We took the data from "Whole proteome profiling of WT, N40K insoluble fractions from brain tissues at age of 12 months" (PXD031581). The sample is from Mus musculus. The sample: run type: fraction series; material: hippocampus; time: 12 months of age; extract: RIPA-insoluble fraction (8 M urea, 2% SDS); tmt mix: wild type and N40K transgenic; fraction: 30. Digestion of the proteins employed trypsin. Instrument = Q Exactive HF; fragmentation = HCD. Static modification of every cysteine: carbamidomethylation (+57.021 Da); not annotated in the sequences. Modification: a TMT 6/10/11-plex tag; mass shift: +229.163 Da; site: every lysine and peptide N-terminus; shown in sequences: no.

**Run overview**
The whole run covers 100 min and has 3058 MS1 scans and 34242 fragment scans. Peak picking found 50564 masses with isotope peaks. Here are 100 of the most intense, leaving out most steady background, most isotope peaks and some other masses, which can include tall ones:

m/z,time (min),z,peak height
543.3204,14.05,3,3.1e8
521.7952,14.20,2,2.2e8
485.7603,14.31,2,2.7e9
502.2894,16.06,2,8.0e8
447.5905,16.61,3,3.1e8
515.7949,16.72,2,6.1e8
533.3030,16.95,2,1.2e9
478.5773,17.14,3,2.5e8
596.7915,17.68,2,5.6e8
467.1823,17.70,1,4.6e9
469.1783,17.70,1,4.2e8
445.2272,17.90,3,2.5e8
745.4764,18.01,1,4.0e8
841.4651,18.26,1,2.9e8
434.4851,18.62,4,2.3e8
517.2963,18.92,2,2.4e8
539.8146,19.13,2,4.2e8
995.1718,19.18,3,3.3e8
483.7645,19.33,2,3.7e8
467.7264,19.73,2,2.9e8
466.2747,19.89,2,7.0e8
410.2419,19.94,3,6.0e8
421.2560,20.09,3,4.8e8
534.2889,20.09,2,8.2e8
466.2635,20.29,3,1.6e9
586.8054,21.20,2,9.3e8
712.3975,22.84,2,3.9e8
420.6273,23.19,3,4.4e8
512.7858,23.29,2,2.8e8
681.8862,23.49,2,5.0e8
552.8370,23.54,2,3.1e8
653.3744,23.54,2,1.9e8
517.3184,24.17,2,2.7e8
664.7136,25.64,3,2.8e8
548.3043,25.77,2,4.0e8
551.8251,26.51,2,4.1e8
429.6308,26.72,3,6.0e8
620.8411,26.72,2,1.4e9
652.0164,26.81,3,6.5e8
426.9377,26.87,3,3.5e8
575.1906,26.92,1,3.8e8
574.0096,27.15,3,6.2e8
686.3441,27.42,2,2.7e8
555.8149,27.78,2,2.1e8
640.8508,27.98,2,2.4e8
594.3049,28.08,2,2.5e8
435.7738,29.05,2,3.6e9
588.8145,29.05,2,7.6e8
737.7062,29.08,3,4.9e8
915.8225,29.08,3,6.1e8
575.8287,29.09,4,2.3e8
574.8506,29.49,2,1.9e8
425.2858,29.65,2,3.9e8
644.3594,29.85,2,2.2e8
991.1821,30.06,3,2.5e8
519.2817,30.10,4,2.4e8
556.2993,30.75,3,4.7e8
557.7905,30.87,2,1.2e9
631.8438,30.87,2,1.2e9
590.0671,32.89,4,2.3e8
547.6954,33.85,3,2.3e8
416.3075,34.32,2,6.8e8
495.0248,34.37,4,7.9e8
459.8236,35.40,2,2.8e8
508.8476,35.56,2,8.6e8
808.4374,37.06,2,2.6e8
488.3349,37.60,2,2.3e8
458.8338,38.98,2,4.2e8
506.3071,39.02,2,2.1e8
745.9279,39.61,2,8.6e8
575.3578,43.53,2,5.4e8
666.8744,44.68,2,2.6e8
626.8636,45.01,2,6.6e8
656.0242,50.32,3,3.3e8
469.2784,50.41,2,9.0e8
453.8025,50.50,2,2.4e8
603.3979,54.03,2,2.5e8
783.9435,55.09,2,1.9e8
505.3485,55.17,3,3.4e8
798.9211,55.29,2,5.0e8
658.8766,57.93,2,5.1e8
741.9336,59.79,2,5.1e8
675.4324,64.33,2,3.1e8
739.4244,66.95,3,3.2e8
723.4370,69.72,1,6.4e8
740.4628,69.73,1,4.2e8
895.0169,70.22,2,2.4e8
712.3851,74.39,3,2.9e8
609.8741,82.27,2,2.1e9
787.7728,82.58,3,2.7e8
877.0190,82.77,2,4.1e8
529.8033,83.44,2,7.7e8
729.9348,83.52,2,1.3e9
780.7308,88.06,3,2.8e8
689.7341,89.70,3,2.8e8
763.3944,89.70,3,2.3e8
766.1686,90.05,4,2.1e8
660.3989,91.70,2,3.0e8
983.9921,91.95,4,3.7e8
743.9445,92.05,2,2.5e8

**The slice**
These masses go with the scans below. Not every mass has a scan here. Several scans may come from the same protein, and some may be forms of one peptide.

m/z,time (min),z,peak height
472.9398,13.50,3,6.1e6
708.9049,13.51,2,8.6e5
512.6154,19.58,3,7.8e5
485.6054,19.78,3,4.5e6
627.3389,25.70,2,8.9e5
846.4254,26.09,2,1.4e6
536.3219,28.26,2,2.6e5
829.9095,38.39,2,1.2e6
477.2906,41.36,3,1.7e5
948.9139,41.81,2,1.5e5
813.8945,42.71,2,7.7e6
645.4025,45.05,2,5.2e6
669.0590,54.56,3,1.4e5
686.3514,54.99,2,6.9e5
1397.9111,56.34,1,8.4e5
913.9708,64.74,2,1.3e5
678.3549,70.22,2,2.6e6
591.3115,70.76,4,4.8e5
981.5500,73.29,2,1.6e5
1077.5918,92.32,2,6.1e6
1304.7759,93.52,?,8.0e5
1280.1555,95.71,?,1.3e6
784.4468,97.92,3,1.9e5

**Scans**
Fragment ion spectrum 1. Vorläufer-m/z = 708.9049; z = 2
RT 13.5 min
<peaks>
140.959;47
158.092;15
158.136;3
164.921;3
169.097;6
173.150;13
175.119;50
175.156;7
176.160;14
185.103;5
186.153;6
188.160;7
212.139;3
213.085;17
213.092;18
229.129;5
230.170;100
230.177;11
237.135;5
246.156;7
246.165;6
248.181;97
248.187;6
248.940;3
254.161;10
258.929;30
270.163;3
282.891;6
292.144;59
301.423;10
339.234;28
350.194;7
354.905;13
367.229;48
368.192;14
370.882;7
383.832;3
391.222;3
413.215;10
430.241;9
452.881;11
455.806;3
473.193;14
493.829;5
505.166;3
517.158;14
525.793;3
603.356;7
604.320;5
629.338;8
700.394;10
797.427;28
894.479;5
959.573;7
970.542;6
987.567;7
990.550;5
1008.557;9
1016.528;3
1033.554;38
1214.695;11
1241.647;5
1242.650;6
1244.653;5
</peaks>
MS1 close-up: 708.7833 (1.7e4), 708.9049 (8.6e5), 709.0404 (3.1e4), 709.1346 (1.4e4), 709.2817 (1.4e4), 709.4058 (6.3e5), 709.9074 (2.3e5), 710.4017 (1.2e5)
Best candidate: HPRPAAQPSAR 99%
Protein: Mitochondrial carrier homolog 1 (Mtch1, Q791T5)
Fragment annotation:
- 158.09: y1-NH3
- 175.12: y1
- 229.13: y2-NH3
- 230.17: tag ion
- 246.16: y2
- 339.23: a1
- 367.23: b1
- 368.19: internal PAAQ
- 413.22: y4-NH3
- 430.24: y4
- 525.79: y10 2+
- 603.36: b3-NH3
- 629.34: y6
- 700.39: parent-NH3 2+
- 797.43: y8
- 959.57: a7
- 970.54: b7-NH3
- 987.57: b7
- 1033.55: y10-NH3

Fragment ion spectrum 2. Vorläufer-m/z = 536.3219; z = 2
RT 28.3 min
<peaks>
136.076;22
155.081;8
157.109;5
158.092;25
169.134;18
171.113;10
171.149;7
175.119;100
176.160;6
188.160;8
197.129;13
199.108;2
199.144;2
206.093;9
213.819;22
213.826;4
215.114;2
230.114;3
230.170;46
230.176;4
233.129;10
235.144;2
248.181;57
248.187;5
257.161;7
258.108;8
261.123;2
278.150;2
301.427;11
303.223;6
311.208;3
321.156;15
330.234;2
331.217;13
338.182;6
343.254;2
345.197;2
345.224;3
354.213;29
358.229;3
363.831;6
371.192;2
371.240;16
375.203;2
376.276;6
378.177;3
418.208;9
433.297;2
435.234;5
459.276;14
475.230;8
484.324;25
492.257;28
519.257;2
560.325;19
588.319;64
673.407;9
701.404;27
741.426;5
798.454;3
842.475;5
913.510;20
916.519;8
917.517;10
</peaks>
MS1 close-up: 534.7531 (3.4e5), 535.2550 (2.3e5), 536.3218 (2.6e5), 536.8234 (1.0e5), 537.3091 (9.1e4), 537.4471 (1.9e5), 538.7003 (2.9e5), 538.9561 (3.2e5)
Best candidate: TQELPVR 99%
Protein: Rho GTPase-activating protein 39 (Arhgap39, P59281)
Fragment annotation:
- 157.11: y1-H2O
- 158.09: y1-NH3
- 169.13: internal PV-CO
- 175.12: y1
- 197.13: internal PV
- 230.11: internal QE-CO
- 230.17: tag ion
- 257.16: y2-NH3
- 258.11: internal QE
- 303.22: a1
- 331.22: b1
- 354.21: y3-NH3
- 371.19: internal QEL
- 371.24: y3
- 459.28: b2
- 484.32: y4
- 560.33: a3
- 588.32: b3
- 673.41: a4
- 701.40: b4
- 741.43: y6
- 798.45: b5

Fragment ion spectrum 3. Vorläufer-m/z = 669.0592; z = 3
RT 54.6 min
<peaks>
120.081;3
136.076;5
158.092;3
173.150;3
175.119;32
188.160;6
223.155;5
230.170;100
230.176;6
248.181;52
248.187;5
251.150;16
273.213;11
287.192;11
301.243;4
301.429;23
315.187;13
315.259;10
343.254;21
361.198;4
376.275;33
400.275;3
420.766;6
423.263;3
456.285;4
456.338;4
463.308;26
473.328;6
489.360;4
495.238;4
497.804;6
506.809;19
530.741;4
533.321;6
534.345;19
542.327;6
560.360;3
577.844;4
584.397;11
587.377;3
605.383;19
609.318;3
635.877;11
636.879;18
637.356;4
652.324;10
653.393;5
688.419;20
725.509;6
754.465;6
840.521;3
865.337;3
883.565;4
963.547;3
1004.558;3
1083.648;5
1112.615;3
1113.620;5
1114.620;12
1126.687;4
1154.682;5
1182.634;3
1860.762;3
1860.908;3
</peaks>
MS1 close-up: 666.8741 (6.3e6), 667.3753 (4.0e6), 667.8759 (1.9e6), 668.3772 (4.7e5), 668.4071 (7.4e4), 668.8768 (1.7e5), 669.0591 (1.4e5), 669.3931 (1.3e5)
Best candidate: RGLNVAATAAVM[Oxidation]AASK 99%
Protein: Receptor expression-enhancing protein 1 (Reep1, Q8BGH4)
Fragment annotation:
- 223.16: y2-H2O 2+
- 230.17: tag ion
- 376.28: y1
- 420.77: b6 2+
- 456.29: b7 2+
- 463.31: y2
- 497.80: b8-H2O 2+
- 506.81: b8 2+
- 533.32: b9-H2O 2+
- 534.35: y3
- 542.33: b9 2+
- 577.84: b10 2+
- 587.38: y4-H2O
- 605.38: y4
- 653.39: b4-NH3
- 688.42: y5-CH4SO
- 840.52: b6
- 1083.65: b9
- 1126.69: a10
- 1154.68: b10

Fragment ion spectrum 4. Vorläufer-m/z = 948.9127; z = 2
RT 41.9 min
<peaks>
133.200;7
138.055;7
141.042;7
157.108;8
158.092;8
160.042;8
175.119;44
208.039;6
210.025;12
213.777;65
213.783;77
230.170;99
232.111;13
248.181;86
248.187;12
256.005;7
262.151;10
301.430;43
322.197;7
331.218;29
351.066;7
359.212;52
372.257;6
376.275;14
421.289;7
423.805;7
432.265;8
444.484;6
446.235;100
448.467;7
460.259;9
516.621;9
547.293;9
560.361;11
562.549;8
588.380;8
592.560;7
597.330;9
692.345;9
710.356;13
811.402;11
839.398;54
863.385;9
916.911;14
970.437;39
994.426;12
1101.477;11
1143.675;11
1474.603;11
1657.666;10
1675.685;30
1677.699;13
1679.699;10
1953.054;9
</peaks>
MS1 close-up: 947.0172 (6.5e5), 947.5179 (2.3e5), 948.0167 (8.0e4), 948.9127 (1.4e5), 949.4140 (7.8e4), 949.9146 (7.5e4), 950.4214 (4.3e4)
Best candidate: ETSYEMMM[Oxidation]QCVSR 90% / ETSYEMM[Oxidation]MQCVSR 5%
Protein: Mitochondrial carrier homolog 1 (Mtch1, Q791T5)
Fragment annotation for the leading candidate:
- 157.11: y1-H2O
- 158.09: y1-NH3
- 175.12: y1
- 230.17: tag ion
- 262.15: y2
- 331.22: a1
- 359.21: b1
- 432.27: a2
- 460.26: b2
- 547.29: b3
- 692.35: b4-H2O
- 710.36: b4
- 811.40: a5
- 839.40: b5
- 863.39: y7-CH4SO
- 916.91: parent-CH4SO 2+
- 970.44: b6
- 994.43: y8-CH4SO
- 1101.48: b7
- 1474.60: y12-CH4SO

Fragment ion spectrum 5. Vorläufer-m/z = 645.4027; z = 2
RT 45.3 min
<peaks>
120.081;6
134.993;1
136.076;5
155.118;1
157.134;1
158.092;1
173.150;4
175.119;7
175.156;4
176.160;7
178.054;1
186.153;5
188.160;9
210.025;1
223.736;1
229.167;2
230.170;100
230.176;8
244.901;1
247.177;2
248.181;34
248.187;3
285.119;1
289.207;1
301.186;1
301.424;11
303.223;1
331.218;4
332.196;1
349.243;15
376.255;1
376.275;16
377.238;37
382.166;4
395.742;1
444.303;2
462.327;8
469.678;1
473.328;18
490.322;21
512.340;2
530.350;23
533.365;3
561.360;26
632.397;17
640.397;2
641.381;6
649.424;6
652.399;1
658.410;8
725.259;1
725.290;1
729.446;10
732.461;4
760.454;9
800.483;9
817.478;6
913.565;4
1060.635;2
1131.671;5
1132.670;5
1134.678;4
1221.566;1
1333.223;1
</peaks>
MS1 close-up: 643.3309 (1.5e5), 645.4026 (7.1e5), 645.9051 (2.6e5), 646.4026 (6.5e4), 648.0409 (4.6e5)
Best candidate: FIAAQGPK 99%
Protein: Receptor-type tyrosine-protein phosphatase alpha (Ptpra, P18052) (or a close relative)
Fragment annotation:
- 120.08: Imm-F
- 230.17: tag ion
- 349.24: a1
- 376.28: y1
- 377.24: b1
- 462.33: a2
- 473.33: y2
- 490.32: b2
- 512.34: y3-H2O
- 530.35: y3
- 533.37: a3
- 561.36: b3
- 632.40: b4
- 640.40: y4-H2O
- 641.38: y4-NH3
- 658.41: y4
- 729.45: y5
- 732.46: a5
- 760.45: b5
- 800.48: y6
- 817.48: b6
- 913.57: y7

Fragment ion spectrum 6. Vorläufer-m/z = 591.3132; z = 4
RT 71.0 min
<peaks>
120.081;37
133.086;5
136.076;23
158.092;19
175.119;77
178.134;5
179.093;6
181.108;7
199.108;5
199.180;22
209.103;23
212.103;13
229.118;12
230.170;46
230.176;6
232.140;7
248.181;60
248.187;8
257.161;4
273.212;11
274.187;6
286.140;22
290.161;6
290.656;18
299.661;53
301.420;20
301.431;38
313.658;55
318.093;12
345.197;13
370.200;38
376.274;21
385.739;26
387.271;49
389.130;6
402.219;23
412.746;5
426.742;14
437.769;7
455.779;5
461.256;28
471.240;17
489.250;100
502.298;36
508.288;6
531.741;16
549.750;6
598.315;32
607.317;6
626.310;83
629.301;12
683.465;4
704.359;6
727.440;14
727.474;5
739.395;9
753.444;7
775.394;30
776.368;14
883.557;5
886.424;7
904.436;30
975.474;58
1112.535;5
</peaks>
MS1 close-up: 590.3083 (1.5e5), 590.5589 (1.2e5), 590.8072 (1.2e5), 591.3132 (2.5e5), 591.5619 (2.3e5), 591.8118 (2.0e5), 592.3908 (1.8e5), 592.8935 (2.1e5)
Best candidate: DGSHLIIDGLHAEASDDLVR 99%
Protein: Mitochondrial intermediate peptidase (Mipep, A6H611)
Fragment annotation:
- 158.09: y1-NH3
- 175.12: y1
- 181.11: internal HA-CO
- 209.10: internal HA
- 229.12: internal ID
- 230.17: tag ion
- 257.16: y2-NH3
- 274.19: y2
- 286.14: internal IDG
- 313.66: b4 2+
- 318.09: internal SDD
- 345.20: b1
- 370.20: b5 2+
- 387.27: y3
- 389.13: internal ASDD
- 402.22: b2
- 426.74: b6 2+
- 461.26: a3
- 471.24: b3-H2O
- 489.25: b3
- 502.30: y4
- 598.32: a4
- 626.31: b4
- 704.36: y6
- 739.40: b5
- 775.39: y7
- 886.42: y8-H2O
- 904.44: y8
- 975.47: y9
- 1112.54: y10

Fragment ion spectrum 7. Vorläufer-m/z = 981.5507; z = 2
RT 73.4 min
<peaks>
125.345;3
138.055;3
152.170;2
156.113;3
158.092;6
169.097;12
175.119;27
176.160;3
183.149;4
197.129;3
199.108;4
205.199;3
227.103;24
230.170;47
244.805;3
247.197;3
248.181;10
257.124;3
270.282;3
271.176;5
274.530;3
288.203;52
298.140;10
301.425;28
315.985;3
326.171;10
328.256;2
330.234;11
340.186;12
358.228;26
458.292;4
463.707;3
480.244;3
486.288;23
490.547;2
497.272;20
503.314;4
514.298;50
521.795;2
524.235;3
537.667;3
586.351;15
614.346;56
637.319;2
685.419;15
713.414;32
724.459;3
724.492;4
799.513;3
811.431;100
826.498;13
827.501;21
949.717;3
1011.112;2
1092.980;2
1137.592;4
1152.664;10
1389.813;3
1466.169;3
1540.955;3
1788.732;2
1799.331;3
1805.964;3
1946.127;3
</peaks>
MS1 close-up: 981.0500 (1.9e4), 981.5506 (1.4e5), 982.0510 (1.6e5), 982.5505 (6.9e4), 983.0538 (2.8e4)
Best candidate: QQQVLPLDPAEPEIR 99%
Protein: Retinoic acid-induced protein 1 (Rai1, Q61818)
Fragment annotation:
- 158.09: y1-NH3
- 169.10: internal PA
- 175.12: y1
- 199.11: internal EP-CO
- 227.10: internal EP
- 230.17: tag ion
- 257.12: internal QQ
- 271.18: y2-NH3
- 288.20: y2
- 298.14: internal PAE
- 326.17: internal PLD
- 330.23: a1
- 340.19: internal PEI
- 358.23: b1
- 458.29: a2
- 486.29: b2
- 497.27: y4-NH3
- 514.30: y4
- 524.24: internal PAEPE
- 586.35: a3
- 614.35: b3
- 637.32: internal PAEPEI
- 685.42: a4
- 713.41: b4
- 811.43: y7
- 826.50: b5

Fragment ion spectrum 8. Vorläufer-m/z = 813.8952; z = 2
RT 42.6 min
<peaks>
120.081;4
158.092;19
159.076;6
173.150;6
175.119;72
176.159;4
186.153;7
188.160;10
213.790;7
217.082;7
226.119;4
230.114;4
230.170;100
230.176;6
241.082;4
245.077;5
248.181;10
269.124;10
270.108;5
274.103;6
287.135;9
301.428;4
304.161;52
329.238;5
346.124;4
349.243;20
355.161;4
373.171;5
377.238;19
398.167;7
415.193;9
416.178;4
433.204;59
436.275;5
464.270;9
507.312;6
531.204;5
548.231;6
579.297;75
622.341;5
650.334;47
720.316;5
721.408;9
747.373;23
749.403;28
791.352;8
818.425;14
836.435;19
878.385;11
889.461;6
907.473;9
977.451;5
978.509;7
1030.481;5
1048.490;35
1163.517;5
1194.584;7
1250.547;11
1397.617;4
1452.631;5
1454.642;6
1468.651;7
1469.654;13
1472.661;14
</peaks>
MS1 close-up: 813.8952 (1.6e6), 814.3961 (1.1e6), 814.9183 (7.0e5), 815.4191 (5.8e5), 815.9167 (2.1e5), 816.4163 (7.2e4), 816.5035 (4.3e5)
Best candidate: FSDAVSAATDEER 99%
Protein: Rho GTPase-activating protein 32 (Arhgap32, Q811P8)
Fragment annotation:
- 120.08: Imm-F
- 158.09: y1-NH3
- 159.08: internal SA
- 175.12: y1
- 217.08: internal TD
- 230.11: internal SAA
- 230.17: tag ion
- 245.08: internal DE
- 274.10: internal SDA
- 287.14: y2-NH3
- 304.16: y2
- 346.12: internal TDE
- 349.24: a1
- 373.17: internal SDAV
- 377.24: b1
- 415.19: y3-H2O
- 416.18: y3-NH3
- 433.20: y3
- 436.28: a2
- 464.27: b2
- 531.20: y4-NH3
- 548.23: y4
- 579.30: b3
- 622.34: a4
- 650.33: b4
- 720.32: y6
- 721.41: a5
- 749.40: b5
- 791.35: y7
- 818.43: b6-H2O
- 836.44: b6
- 878.39: y8
- 889.46: b7-H2O
- 907.47: b7
- 977.45: y9
- 978.51: b8
- 1030.48: y10-H2O
- 1048.49: y10
- 1163.52: y11
- 1194.58: b10
- 1250.55: y12

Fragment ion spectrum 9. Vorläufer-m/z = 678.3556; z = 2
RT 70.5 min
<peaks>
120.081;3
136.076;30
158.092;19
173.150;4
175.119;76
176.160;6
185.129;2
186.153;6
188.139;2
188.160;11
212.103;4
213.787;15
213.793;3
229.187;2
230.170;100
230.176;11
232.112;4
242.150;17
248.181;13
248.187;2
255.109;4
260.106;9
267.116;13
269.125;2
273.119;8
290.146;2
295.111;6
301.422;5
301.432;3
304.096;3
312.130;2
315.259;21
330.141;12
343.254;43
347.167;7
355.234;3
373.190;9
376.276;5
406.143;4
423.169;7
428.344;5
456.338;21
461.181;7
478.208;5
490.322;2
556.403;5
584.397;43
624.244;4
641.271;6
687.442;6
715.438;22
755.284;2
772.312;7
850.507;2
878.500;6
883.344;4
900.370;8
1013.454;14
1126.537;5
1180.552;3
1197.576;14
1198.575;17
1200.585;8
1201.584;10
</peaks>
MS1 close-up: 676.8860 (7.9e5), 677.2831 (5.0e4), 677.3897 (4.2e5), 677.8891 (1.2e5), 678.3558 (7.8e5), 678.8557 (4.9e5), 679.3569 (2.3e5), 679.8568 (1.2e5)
Best candidate: LIQMYMGDR 99%
Protein: Rho GTPase-activating protein 39 (Arhgap39, P59281)
Fragment annotation:
- 136.08: Imm-Y
- 158.09: y1-NH3
- 175.12: y1
- 230.17: tag ion
- 232.11: internal QM-CO
- 242.15: internal IQ
- 260.11: internal QM
- 267.12: internal MY-CO
- 273.12: y2-NH3
- 290.15: y2
- 295.11: internal MY
- 304.10: internal MGD
- 312.13: y5-H2O 2+
- 315.26: a1
- 330.14: y3-NH3
- 343.25: b1
- 347.17: y3
- 373.19: internal IQM
- 423.17: internal QMY
- 428.34: a2
- 456.34: b2
- 461.18: y4-NH3
- 478.21: y4
- 556.40: a3
- 584.40: b3
- 624.24: y5-NH3
- 641.27: y5
- 687.44: a4
- 715.44: b4
- 755.28: y6-NH3
- 772.31: y6
- 850.51: a5
- 878.50: b5
- 883.34: y7-NH3
- 900.37: y7
- 1013.45: y8

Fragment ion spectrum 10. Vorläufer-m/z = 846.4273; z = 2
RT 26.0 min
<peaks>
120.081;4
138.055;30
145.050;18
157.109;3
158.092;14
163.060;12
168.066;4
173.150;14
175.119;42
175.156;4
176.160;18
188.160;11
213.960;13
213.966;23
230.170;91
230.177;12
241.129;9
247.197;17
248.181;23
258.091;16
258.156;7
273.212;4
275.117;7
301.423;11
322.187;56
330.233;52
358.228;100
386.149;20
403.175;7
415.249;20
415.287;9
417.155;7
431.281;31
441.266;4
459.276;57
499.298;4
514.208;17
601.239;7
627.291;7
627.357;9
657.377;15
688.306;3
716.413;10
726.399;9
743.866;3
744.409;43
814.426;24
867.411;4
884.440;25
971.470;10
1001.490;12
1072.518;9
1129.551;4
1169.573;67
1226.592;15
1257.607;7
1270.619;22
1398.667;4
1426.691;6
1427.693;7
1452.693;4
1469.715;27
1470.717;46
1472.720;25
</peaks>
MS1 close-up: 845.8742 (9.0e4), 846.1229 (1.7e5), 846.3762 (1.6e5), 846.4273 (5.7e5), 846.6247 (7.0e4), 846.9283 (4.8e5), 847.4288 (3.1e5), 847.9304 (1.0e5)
Best candidate: QTPTSPCQQLM[Oxidation]R 99%
Protein: Rho GTPase-activating protein 39 (Arhgap39, P59281)
Fragment annotation:
- 157.11: y1-H2O
- 158.09: y1-NH3
- 175.12: y1
- 230.17: tag ion
- 258.16: y2-CH4SO
- 330.23: a1
- 358.23: b1
- 386.15: internal PCQ
- 417.16: internal CQQ
- 431.28: a2
- 441.27: b2-H2O
- 459.28: b2
- 499.30: y4-CH4SO
- 514.21: internal PCQQ
- 627.29: internal PCQQL
- 627.36: y5-CH4SO
- 657.38: b4
- 716.41: a5
- 726.40: b5-H2O
- 744.41: b5
- 814.43: parent-CH4SO 2+
- 884.44: y7-CH4SO
- 971.47: y8-CH4SO
- 1001.49: b7
- 1072.52: y9-CH4SO
- 1129.55: b8
- 1169.57: y10-CH4SO
- 1257.61: b9
- 1270.62: y11-CH4SO

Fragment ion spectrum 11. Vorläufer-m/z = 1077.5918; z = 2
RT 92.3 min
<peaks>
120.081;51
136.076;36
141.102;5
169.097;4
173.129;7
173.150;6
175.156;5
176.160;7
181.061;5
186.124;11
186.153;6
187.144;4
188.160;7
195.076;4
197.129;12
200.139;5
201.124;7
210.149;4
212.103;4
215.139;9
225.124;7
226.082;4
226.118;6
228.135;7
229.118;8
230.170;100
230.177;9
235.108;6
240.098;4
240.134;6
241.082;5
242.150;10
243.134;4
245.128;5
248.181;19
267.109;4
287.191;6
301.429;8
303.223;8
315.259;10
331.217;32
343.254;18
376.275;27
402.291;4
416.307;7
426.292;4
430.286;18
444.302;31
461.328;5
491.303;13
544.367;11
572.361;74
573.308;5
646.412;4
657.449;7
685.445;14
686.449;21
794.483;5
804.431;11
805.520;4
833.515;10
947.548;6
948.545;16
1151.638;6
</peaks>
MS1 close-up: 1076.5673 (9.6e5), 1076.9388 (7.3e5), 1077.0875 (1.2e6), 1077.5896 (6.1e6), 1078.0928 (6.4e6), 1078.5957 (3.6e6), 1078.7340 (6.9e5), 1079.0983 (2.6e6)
Best candidate: LSPFFTLDLSPTDDK 90%
Protein: Rho GTPase-activating protein 32 (Arhgap32, Q811P8)
Fragment annotation:
- 120.08: Imm-F
- 230.17: tag ion
- 315.26: a1
- 343.25: b1
- 376.28: y1
- 402.29: a2
- 430.29: b2
- 491.30: y2
- 804.43: y5

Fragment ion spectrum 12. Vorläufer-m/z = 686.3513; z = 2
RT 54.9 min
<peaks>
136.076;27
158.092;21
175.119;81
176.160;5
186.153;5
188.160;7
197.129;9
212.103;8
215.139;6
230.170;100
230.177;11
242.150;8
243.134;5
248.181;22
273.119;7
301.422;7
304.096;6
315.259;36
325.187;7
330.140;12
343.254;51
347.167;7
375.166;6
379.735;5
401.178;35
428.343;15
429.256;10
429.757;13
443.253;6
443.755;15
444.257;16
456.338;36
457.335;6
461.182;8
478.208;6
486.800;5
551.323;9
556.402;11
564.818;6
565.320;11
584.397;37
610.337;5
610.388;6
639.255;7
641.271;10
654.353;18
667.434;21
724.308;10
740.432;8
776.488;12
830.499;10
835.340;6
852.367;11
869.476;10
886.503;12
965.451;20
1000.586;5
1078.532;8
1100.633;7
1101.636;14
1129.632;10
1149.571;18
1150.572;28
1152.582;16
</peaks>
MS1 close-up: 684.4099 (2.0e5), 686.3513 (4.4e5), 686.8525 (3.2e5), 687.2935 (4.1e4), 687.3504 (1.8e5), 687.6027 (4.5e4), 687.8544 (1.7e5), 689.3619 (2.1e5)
Against scan 9, this peptide measures about 15.99 Da heavier. Recurring here: that scan's b1, b2, b3, y1, y3, y4 and y5.
Best candidate: LIQM[Oxidation]YMGDR 99%
Protein: Rho GTPase-activating protein 39 (Arhgap39, P59281)
Fragment annotation:
- 136.08: Imm-Y
- 158.09: y1-NH3
- 175.12: y1
- 230.17: tag ion
- 273.12: y2-NH3
- 304.10: internal MGD
- 315.26: a1
- 330.14: y3-NH3
- 343.25: b1
- 347.17: y3
- 428.34: a2
- 456.34: b2
- 461.18: y4-NH3
- 478.21: y4
- 556.40: a3
- 584.40: b3
- 641.27: y5
- 654.35: parent-CH4SO 2+
- 667.43: b4-CH4SO
- 724.31: y6-CH4SO
- 830.50: b5-CH4SO
- 852.37: y7-CH4SO
- 965.45: y8-CH4SO

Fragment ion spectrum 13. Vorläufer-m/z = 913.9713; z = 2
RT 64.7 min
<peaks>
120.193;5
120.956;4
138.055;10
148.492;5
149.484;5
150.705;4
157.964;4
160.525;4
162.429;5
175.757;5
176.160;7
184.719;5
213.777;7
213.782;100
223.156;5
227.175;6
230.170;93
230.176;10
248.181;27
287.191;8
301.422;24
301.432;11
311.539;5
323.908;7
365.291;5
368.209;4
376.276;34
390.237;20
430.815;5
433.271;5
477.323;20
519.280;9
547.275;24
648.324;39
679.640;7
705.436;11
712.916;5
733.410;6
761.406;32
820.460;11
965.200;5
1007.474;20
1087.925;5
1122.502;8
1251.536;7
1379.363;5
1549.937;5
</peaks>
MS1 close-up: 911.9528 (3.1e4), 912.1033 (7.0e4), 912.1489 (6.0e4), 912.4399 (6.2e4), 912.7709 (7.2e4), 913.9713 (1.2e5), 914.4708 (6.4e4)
Best candidate: GMETIMDDEVTK 99%
Protein: Glycerol-3-phosphate acyltransferase 4 (Gpat4, Q8K2C8)
Fragment annotation:
- 230.17: tag ion
- 287.19: b1
- 376.28: y1
- 390.24: a2
- 477.32: y2
- 519.28: a3
- 547.28: b3
- 648.32: b4
- 705.44: y4
- 733.41: a5
- 761.41: b5
- 820.46: y5
- 1007.47: b7
- 1122.50: b8
- 1251.54: b9

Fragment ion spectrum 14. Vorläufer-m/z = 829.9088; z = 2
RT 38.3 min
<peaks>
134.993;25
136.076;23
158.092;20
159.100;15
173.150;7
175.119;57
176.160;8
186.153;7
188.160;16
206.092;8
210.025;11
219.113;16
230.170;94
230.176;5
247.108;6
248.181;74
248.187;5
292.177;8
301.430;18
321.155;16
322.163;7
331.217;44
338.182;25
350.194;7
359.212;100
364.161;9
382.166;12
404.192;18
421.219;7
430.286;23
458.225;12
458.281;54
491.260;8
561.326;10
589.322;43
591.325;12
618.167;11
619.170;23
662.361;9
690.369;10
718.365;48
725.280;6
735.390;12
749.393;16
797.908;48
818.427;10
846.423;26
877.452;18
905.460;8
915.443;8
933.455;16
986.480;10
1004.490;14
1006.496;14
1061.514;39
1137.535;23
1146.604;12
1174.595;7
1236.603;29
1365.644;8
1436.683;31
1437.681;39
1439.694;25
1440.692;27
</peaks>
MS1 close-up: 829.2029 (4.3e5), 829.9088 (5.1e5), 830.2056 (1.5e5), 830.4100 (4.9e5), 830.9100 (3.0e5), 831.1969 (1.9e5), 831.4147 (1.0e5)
Best candidate: EVMEQSAGIM[Oxidation]YR 99%
Protein: Ly6/PLAUR domain-containing protein 1 (Lypd1, Q8BLC3)
Fragment annotation:
- 136.08: Imm-Y
- 158.09: y1-NH3
- 175.12: y1
- 230.17: tag ion
- 321.16: y2-NH3
- 331.22: a1
- 338.18: y2
- 359.21: b1
- 421.22: y3-CH4SO
- 430.29: a2
- 458.28: b2
- 561.33: a3
- 589.32: b3
- 591.33: y5-CH4SO
- 662.36: y6-CH4SO
- 690.37: a4
- 718.37: b4
- 749.39: y7-CH4SO
- 797.91: parent-CH4SO 2+
- 818.43: a5
- 846.42: b5
- 877.45: y8-CH4SO
- 905.46: a6
- 915.44: b6-H2O
- 933.46: b6
- 986.48: b7-H2O
- 1004.49: b7
- 1006.50: y9-CH4SO
- 1061.51: b8
- 1137.54: y10-CH4SO
- 1146.60: a9
- 1174.60: b9
- 1236.60: y11-CH4SO

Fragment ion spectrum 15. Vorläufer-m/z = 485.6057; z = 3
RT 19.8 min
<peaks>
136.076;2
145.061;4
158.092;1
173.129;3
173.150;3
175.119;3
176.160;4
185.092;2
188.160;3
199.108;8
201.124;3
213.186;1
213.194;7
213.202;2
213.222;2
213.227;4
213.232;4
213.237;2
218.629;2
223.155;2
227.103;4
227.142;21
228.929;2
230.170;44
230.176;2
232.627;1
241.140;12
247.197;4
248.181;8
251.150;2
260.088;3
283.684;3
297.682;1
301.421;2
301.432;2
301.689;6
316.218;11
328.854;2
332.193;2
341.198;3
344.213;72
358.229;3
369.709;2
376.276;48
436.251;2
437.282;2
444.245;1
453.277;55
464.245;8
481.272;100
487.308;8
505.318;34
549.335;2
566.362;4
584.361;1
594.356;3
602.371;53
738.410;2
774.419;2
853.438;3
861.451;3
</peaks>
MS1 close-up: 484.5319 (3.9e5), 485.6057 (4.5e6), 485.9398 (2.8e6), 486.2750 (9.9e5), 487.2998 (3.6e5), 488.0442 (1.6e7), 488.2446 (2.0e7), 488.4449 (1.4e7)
Best candidate: NHISGDPEK 99%
Protein: Rho GTPase-activating protein 32 (Arhgap32, Q811P8)
Fragment annotation:
- 145.06: internal SG
- 173.13: internal IS-CO
- 199.11: internal PE-CO
- 201.12: internal IS
- 223.16: internal HI-CO
- 227.10: internal PE
- 230.17: tag ion
- 232.63: b2-NH3 2+
- 241.14: b2 2+
- 251.15: internal HI
- 260.09: internal SGD
- 297.68: b3 2+
- 301.69: y3 2+
- 316.22: a1
- 332.19: b4-H2O 2+
- 341.20: b4 2+
- 344.21: b1
- 369.71: b5 2+
- 376.28: y1
- 453.28: a2
- 464.25: b2-NH3
- 481.27: b2
- 487.31: y2-H2O
- 505.32: y2
- 566.36: a3
- 584.36: y3-H2O
- 594.36: b3
- 602.37: y3
- 738.41: b5
- 774.42: y5
- 853.44: b6
- 861.45: y6

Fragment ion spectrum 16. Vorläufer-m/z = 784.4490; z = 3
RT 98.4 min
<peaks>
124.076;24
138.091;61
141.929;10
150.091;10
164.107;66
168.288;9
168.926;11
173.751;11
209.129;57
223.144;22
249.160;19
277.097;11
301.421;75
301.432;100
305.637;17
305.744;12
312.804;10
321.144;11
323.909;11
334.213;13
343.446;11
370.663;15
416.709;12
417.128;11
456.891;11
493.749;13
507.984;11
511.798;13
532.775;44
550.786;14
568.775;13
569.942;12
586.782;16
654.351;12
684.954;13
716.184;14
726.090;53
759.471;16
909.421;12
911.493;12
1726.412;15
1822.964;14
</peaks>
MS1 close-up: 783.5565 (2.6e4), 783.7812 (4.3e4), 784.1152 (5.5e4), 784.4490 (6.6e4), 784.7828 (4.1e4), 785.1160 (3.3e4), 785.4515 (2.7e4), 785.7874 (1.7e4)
Best candidate: unknown

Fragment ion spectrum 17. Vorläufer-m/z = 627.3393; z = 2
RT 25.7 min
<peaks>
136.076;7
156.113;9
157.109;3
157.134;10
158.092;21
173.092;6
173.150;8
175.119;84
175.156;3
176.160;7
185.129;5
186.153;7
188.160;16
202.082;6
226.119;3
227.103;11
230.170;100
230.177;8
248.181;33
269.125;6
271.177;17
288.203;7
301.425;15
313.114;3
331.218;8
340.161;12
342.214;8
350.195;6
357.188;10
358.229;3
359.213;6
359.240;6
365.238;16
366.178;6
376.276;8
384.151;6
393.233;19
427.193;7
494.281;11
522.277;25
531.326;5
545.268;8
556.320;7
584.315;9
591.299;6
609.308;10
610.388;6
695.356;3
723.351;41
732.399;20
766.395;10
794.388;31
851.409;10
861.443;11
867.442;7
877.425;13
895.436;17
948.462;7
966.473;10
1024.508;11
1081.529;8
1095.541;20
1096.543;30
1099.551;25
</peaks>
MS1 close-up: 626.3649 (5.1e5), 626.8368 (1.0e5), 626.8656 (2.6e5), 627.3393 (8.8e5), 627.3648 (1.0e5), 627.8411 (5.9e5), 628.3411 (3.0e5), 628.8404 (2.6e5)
Best candidate: YESNATALR 99%
Protein: Mutated in colorectal cancers (Mcc, E9PWI3)
Fragment annotation:
- 136.08: Imm-Y
- 157.11: y1-H2O
- 157.13: internal AL-CO
- 158.09: y1-NH3
- 173.09: internal AT
- 175.12: y1
- 185.13: internal AL
- 202.08: internal SN
- 230.17: tag ion
- 271.18: y2-NH3
- 288.20: y2
- 342.21: y3-NH3
- 359.24: y3
- 365.24: a1
- 393.23: b1
- 494.28: a2
- 522.28: b2
- 531.33: y5
- 591.30: b3-H2O
- 609.31: b3
- 695.36: a4
- 723.35: b4
- 732.40: y7
- 766.40: a5
- 794.39: b5
- 861.44: y8
- 867.44: a6
- 877.43: b6-H2O
- 895.44: b6
- 948.46: b7-H2O
- 966.47: b7

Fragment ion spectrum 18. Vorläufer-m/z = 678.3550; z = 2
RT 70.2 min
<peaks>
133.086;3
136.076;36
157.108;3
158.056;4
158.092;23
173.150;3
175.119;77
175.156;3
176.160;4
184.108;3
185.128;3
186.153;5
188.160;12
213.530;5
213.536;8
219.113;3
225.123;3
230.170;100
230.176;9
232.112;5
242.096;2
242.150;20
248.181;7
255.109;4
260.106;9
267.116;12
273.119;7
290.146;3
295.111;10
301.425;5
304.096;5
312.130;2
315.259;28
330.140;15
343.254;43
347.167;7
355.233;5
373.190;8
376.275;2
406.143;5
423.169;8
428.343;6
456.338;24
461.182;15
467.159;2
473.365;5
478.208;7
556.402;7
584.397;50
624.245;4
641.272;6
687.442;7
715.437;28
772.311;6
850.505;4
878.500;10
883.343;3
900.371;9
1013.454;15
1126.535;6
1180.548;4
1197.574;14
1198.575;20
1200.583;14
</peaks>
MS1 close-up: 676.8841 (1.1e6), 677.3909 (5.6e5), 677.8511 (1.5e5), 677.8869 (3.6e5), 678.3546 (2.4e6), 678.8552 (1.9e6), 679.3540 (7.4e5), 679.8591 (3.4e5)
Same precursor as scan 9 and at about the same time. Recurring here: that scan's y1, y2, y3, y4, y5, y6, y7 and y8.
Best candidate: LIQMYMGDR 99%
Protein: Rho GTPase-activating protein 39 (Arhgap39, P59281)
Fragment annotation:
- 136.08: Imm-Y
- 157.11: y1-H2O
- 158.09: y1-NH3
- 175.12: y1
- 230.17: tag ion
- 232.11: internal QM-CO
- 242.15: internal IQ
- 260.11: internal QM
- 267.12: internal MY-CO
- 273.12: y2-NH3
- 290.15: y2
- 295.11: internal MY
- 304.10: internal MGD
- 312.13: y5-H2O 2+
- 315.26: a1
- 330.14: y3-NH3
- 343.25: b1
- 347.17: y3
- 373.19: internal IQM
- 423.17: internal QMY
- 428.34: a2
- 456.34: b2
- 461.18: y4-NH3
- 467.16: internal YMGD
- 478.21: y4
- 556.40: a3
- 584.40: b3
- 624.25: y5-NH3
- 641.27: y5
- 687.44: a4
- 715.44: b4
- 772.31: y6
- 850.51: a5
- 878.50: b5
- 883.34: y7-NH3
- 900.37: y7
- 1013.45: y8

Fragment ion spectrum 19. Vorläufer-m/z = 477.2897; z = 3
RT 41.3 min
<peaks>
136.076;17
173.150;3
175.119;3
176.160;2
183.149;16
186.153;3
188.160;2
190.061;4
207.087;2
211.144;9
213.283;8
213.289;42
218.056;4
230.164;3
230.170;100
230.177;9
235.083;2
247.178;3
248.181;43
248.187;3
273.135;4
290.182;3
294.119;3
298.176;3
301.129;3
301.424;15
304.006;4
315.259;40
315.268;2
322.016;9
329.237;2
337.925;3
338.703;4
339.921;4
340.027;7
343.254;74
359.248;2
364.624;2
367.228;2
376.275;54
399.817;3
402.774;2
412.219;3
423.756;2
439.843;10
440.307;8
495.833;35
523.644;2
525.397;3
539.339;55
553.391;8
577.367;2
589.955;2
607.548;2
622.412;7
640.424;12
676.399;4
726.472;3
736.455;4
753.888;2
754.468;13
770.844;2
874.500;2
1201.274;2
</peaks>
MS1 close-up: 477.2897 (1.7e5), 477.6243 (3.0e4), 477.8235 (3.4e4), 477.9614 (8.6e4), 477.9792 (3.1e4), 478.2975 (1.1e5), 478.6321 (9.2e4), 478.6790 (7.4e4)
Best candidate: IPLSNHYK 99%
Protein: Oxysterol-binding protein-related protein 11 (Osbpl11, Q8CI95)
Fragment annotation:
- 136.08: Imm-Y
- 183.15: internal PL-CO
- 211.14: internal PL
- 230.17: tag ion
- 273.14: internal HY-CO
- 298.18: internal PLS
- 301.13: internal HY
- 315.26: a1
- 338.70: y3 2+
- 343.25: b1
- 359.25: y1-NH3
- 376.28: y1
- 412.22: internal PLSN
- 440.31: b2
- 525.40: a3
- 539.34: y2
- 553.39: b3
- 622.41: b4-H2O
- 640.42: b4
- 676.40: y3
- 726.47: a5
- 736.46: b5-H2O
- 754.47: b5
- 874.50: b6-NH3

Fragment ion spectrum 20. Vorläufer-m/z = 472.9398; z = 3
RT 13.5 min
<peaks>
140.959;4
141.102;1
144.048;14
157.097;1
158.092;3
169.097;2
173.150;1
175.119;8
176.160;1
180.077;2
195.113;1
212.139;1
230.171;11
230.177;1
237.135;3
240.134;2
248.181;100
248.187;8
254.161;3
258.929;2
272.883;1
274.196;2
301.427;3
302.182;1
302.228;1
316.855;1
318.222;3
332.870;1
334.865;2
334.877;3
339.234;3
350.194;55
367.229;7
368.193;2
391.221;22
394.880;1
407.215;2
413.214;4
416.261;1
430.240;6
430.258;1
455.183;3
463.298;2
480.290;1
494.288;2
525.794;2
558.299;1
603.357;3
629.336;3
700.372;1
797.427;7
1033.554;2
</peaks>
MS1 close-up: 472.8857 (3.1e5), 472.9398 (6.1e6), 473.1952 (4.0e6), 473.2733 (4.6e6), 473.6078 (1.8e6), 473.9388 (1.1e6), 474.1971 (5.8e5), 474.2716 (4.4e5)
Same neutral mass as scan 1, at another charge and at about the same time. Recurring here: that scan's b1, y1, y4, y6, y8 and y10 2+.
Best candidate: HPRPAAQPSAR 99%
Protein: Mitochondrial carrier homolog 1 (Mtch1, Q791T5)
Fragment annotation:
- 158.09: y1-NH3
- 175.12: y1
- 230.17: tag ion
- 302.18: b3-NH3 2+
- 339.23: a1
- 367.23: b1
- 413.21: y4-NH3
- 430.24: y4
- 430.26: b6 2+
- 494.29: b7 2+
- 525.79: y10 2+
- 558.30: y5
- 603.36: b3-NH3
- 629.34: y6
- 700.37: y7
- 797.43: y8
- 1033.55: y10-NH3

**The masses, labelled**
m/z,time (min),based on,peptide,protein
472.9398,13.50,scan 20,HPRPAAQPSAR,Mtch1
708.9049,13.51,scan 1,HPRPAAQPSAR,Mtch1
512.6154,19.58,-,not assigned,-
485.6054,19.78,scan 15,NHISGDPEK,Arhgap32
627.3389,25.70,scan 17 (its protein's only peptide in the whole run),YESNATALR,Mcc (rests on one peptide)
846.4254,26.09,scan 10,QTPTSPCQQLM[Oxidation]R,Arhgap39
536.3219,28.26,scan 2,TQELPVR,Arhgap39
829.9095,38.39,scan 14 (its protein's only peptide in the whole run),EVMEQSAGIM[Oxidation]YR,Lypd1 (rests on one peptide)
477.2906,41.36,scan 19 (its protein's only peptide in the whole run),IPLSNHYK,Osbpl11 (rests on one peptide)
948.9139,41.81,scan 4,ETSYEMMM[Oxidation]QCVSR (site uncertain),Mtch1
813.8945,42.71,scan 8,FSDAVSAATDEER,Arhgap32
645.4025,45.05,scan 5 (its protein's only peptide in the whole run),FIAAQGPK,Ptpra (or a close relative) (rests on one peptide)
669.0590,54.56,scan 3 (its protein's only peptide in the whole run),RGLNVAATAAVM[Oxidation]AASK,Reep1 (rests on one peptide)
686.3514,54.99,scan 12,LIQM[Oxidation]YMGDR,Arhgap39
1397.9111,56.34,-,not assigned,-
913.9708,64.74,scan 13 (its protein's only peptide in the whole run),GMETIMDDEVTK,Gpat4 (rests on one peptide)
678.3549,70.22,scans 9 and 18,LIQMYMGDR,Arhgap39
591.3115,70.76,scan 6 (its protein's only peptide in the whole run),DGSHLIIDGLHAEASDDLVR,Mipep (rests on one peptide)
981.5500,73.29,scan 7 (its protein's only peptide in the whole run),QQQVLPLDPAEPEIR,Rai1 (rests on one peptide)
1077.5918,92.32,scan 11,LSPFFTLDLSPTDDK,Arhgap32
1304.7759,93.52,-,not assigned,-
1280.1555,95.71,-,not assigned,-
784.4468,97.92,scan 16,not assigned,-

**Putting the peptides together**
- Scans 1, 4 and 20: 2 peptides of Mitochondrial carrier homolog 1 (Mtch1, Q791T5). These scans cover residues 53-63 and 197-209 of its 389 residues.
- Scans 2, 9, 10, 12 and 18: 3 peptides of Rho GTPase-activating protein 39 (Arhgap39, P59281). These scans cover residues 145-151, 358-369 and 742-750 of its 1107 residues.
- Scans 8, 11 and 15: 3 peptides of Rho GTPase-activating protein 32 (Arhgap32, Q811P8). These scans cover residues 466-478, 862-876 and 1157-1165 of its 2089 residues.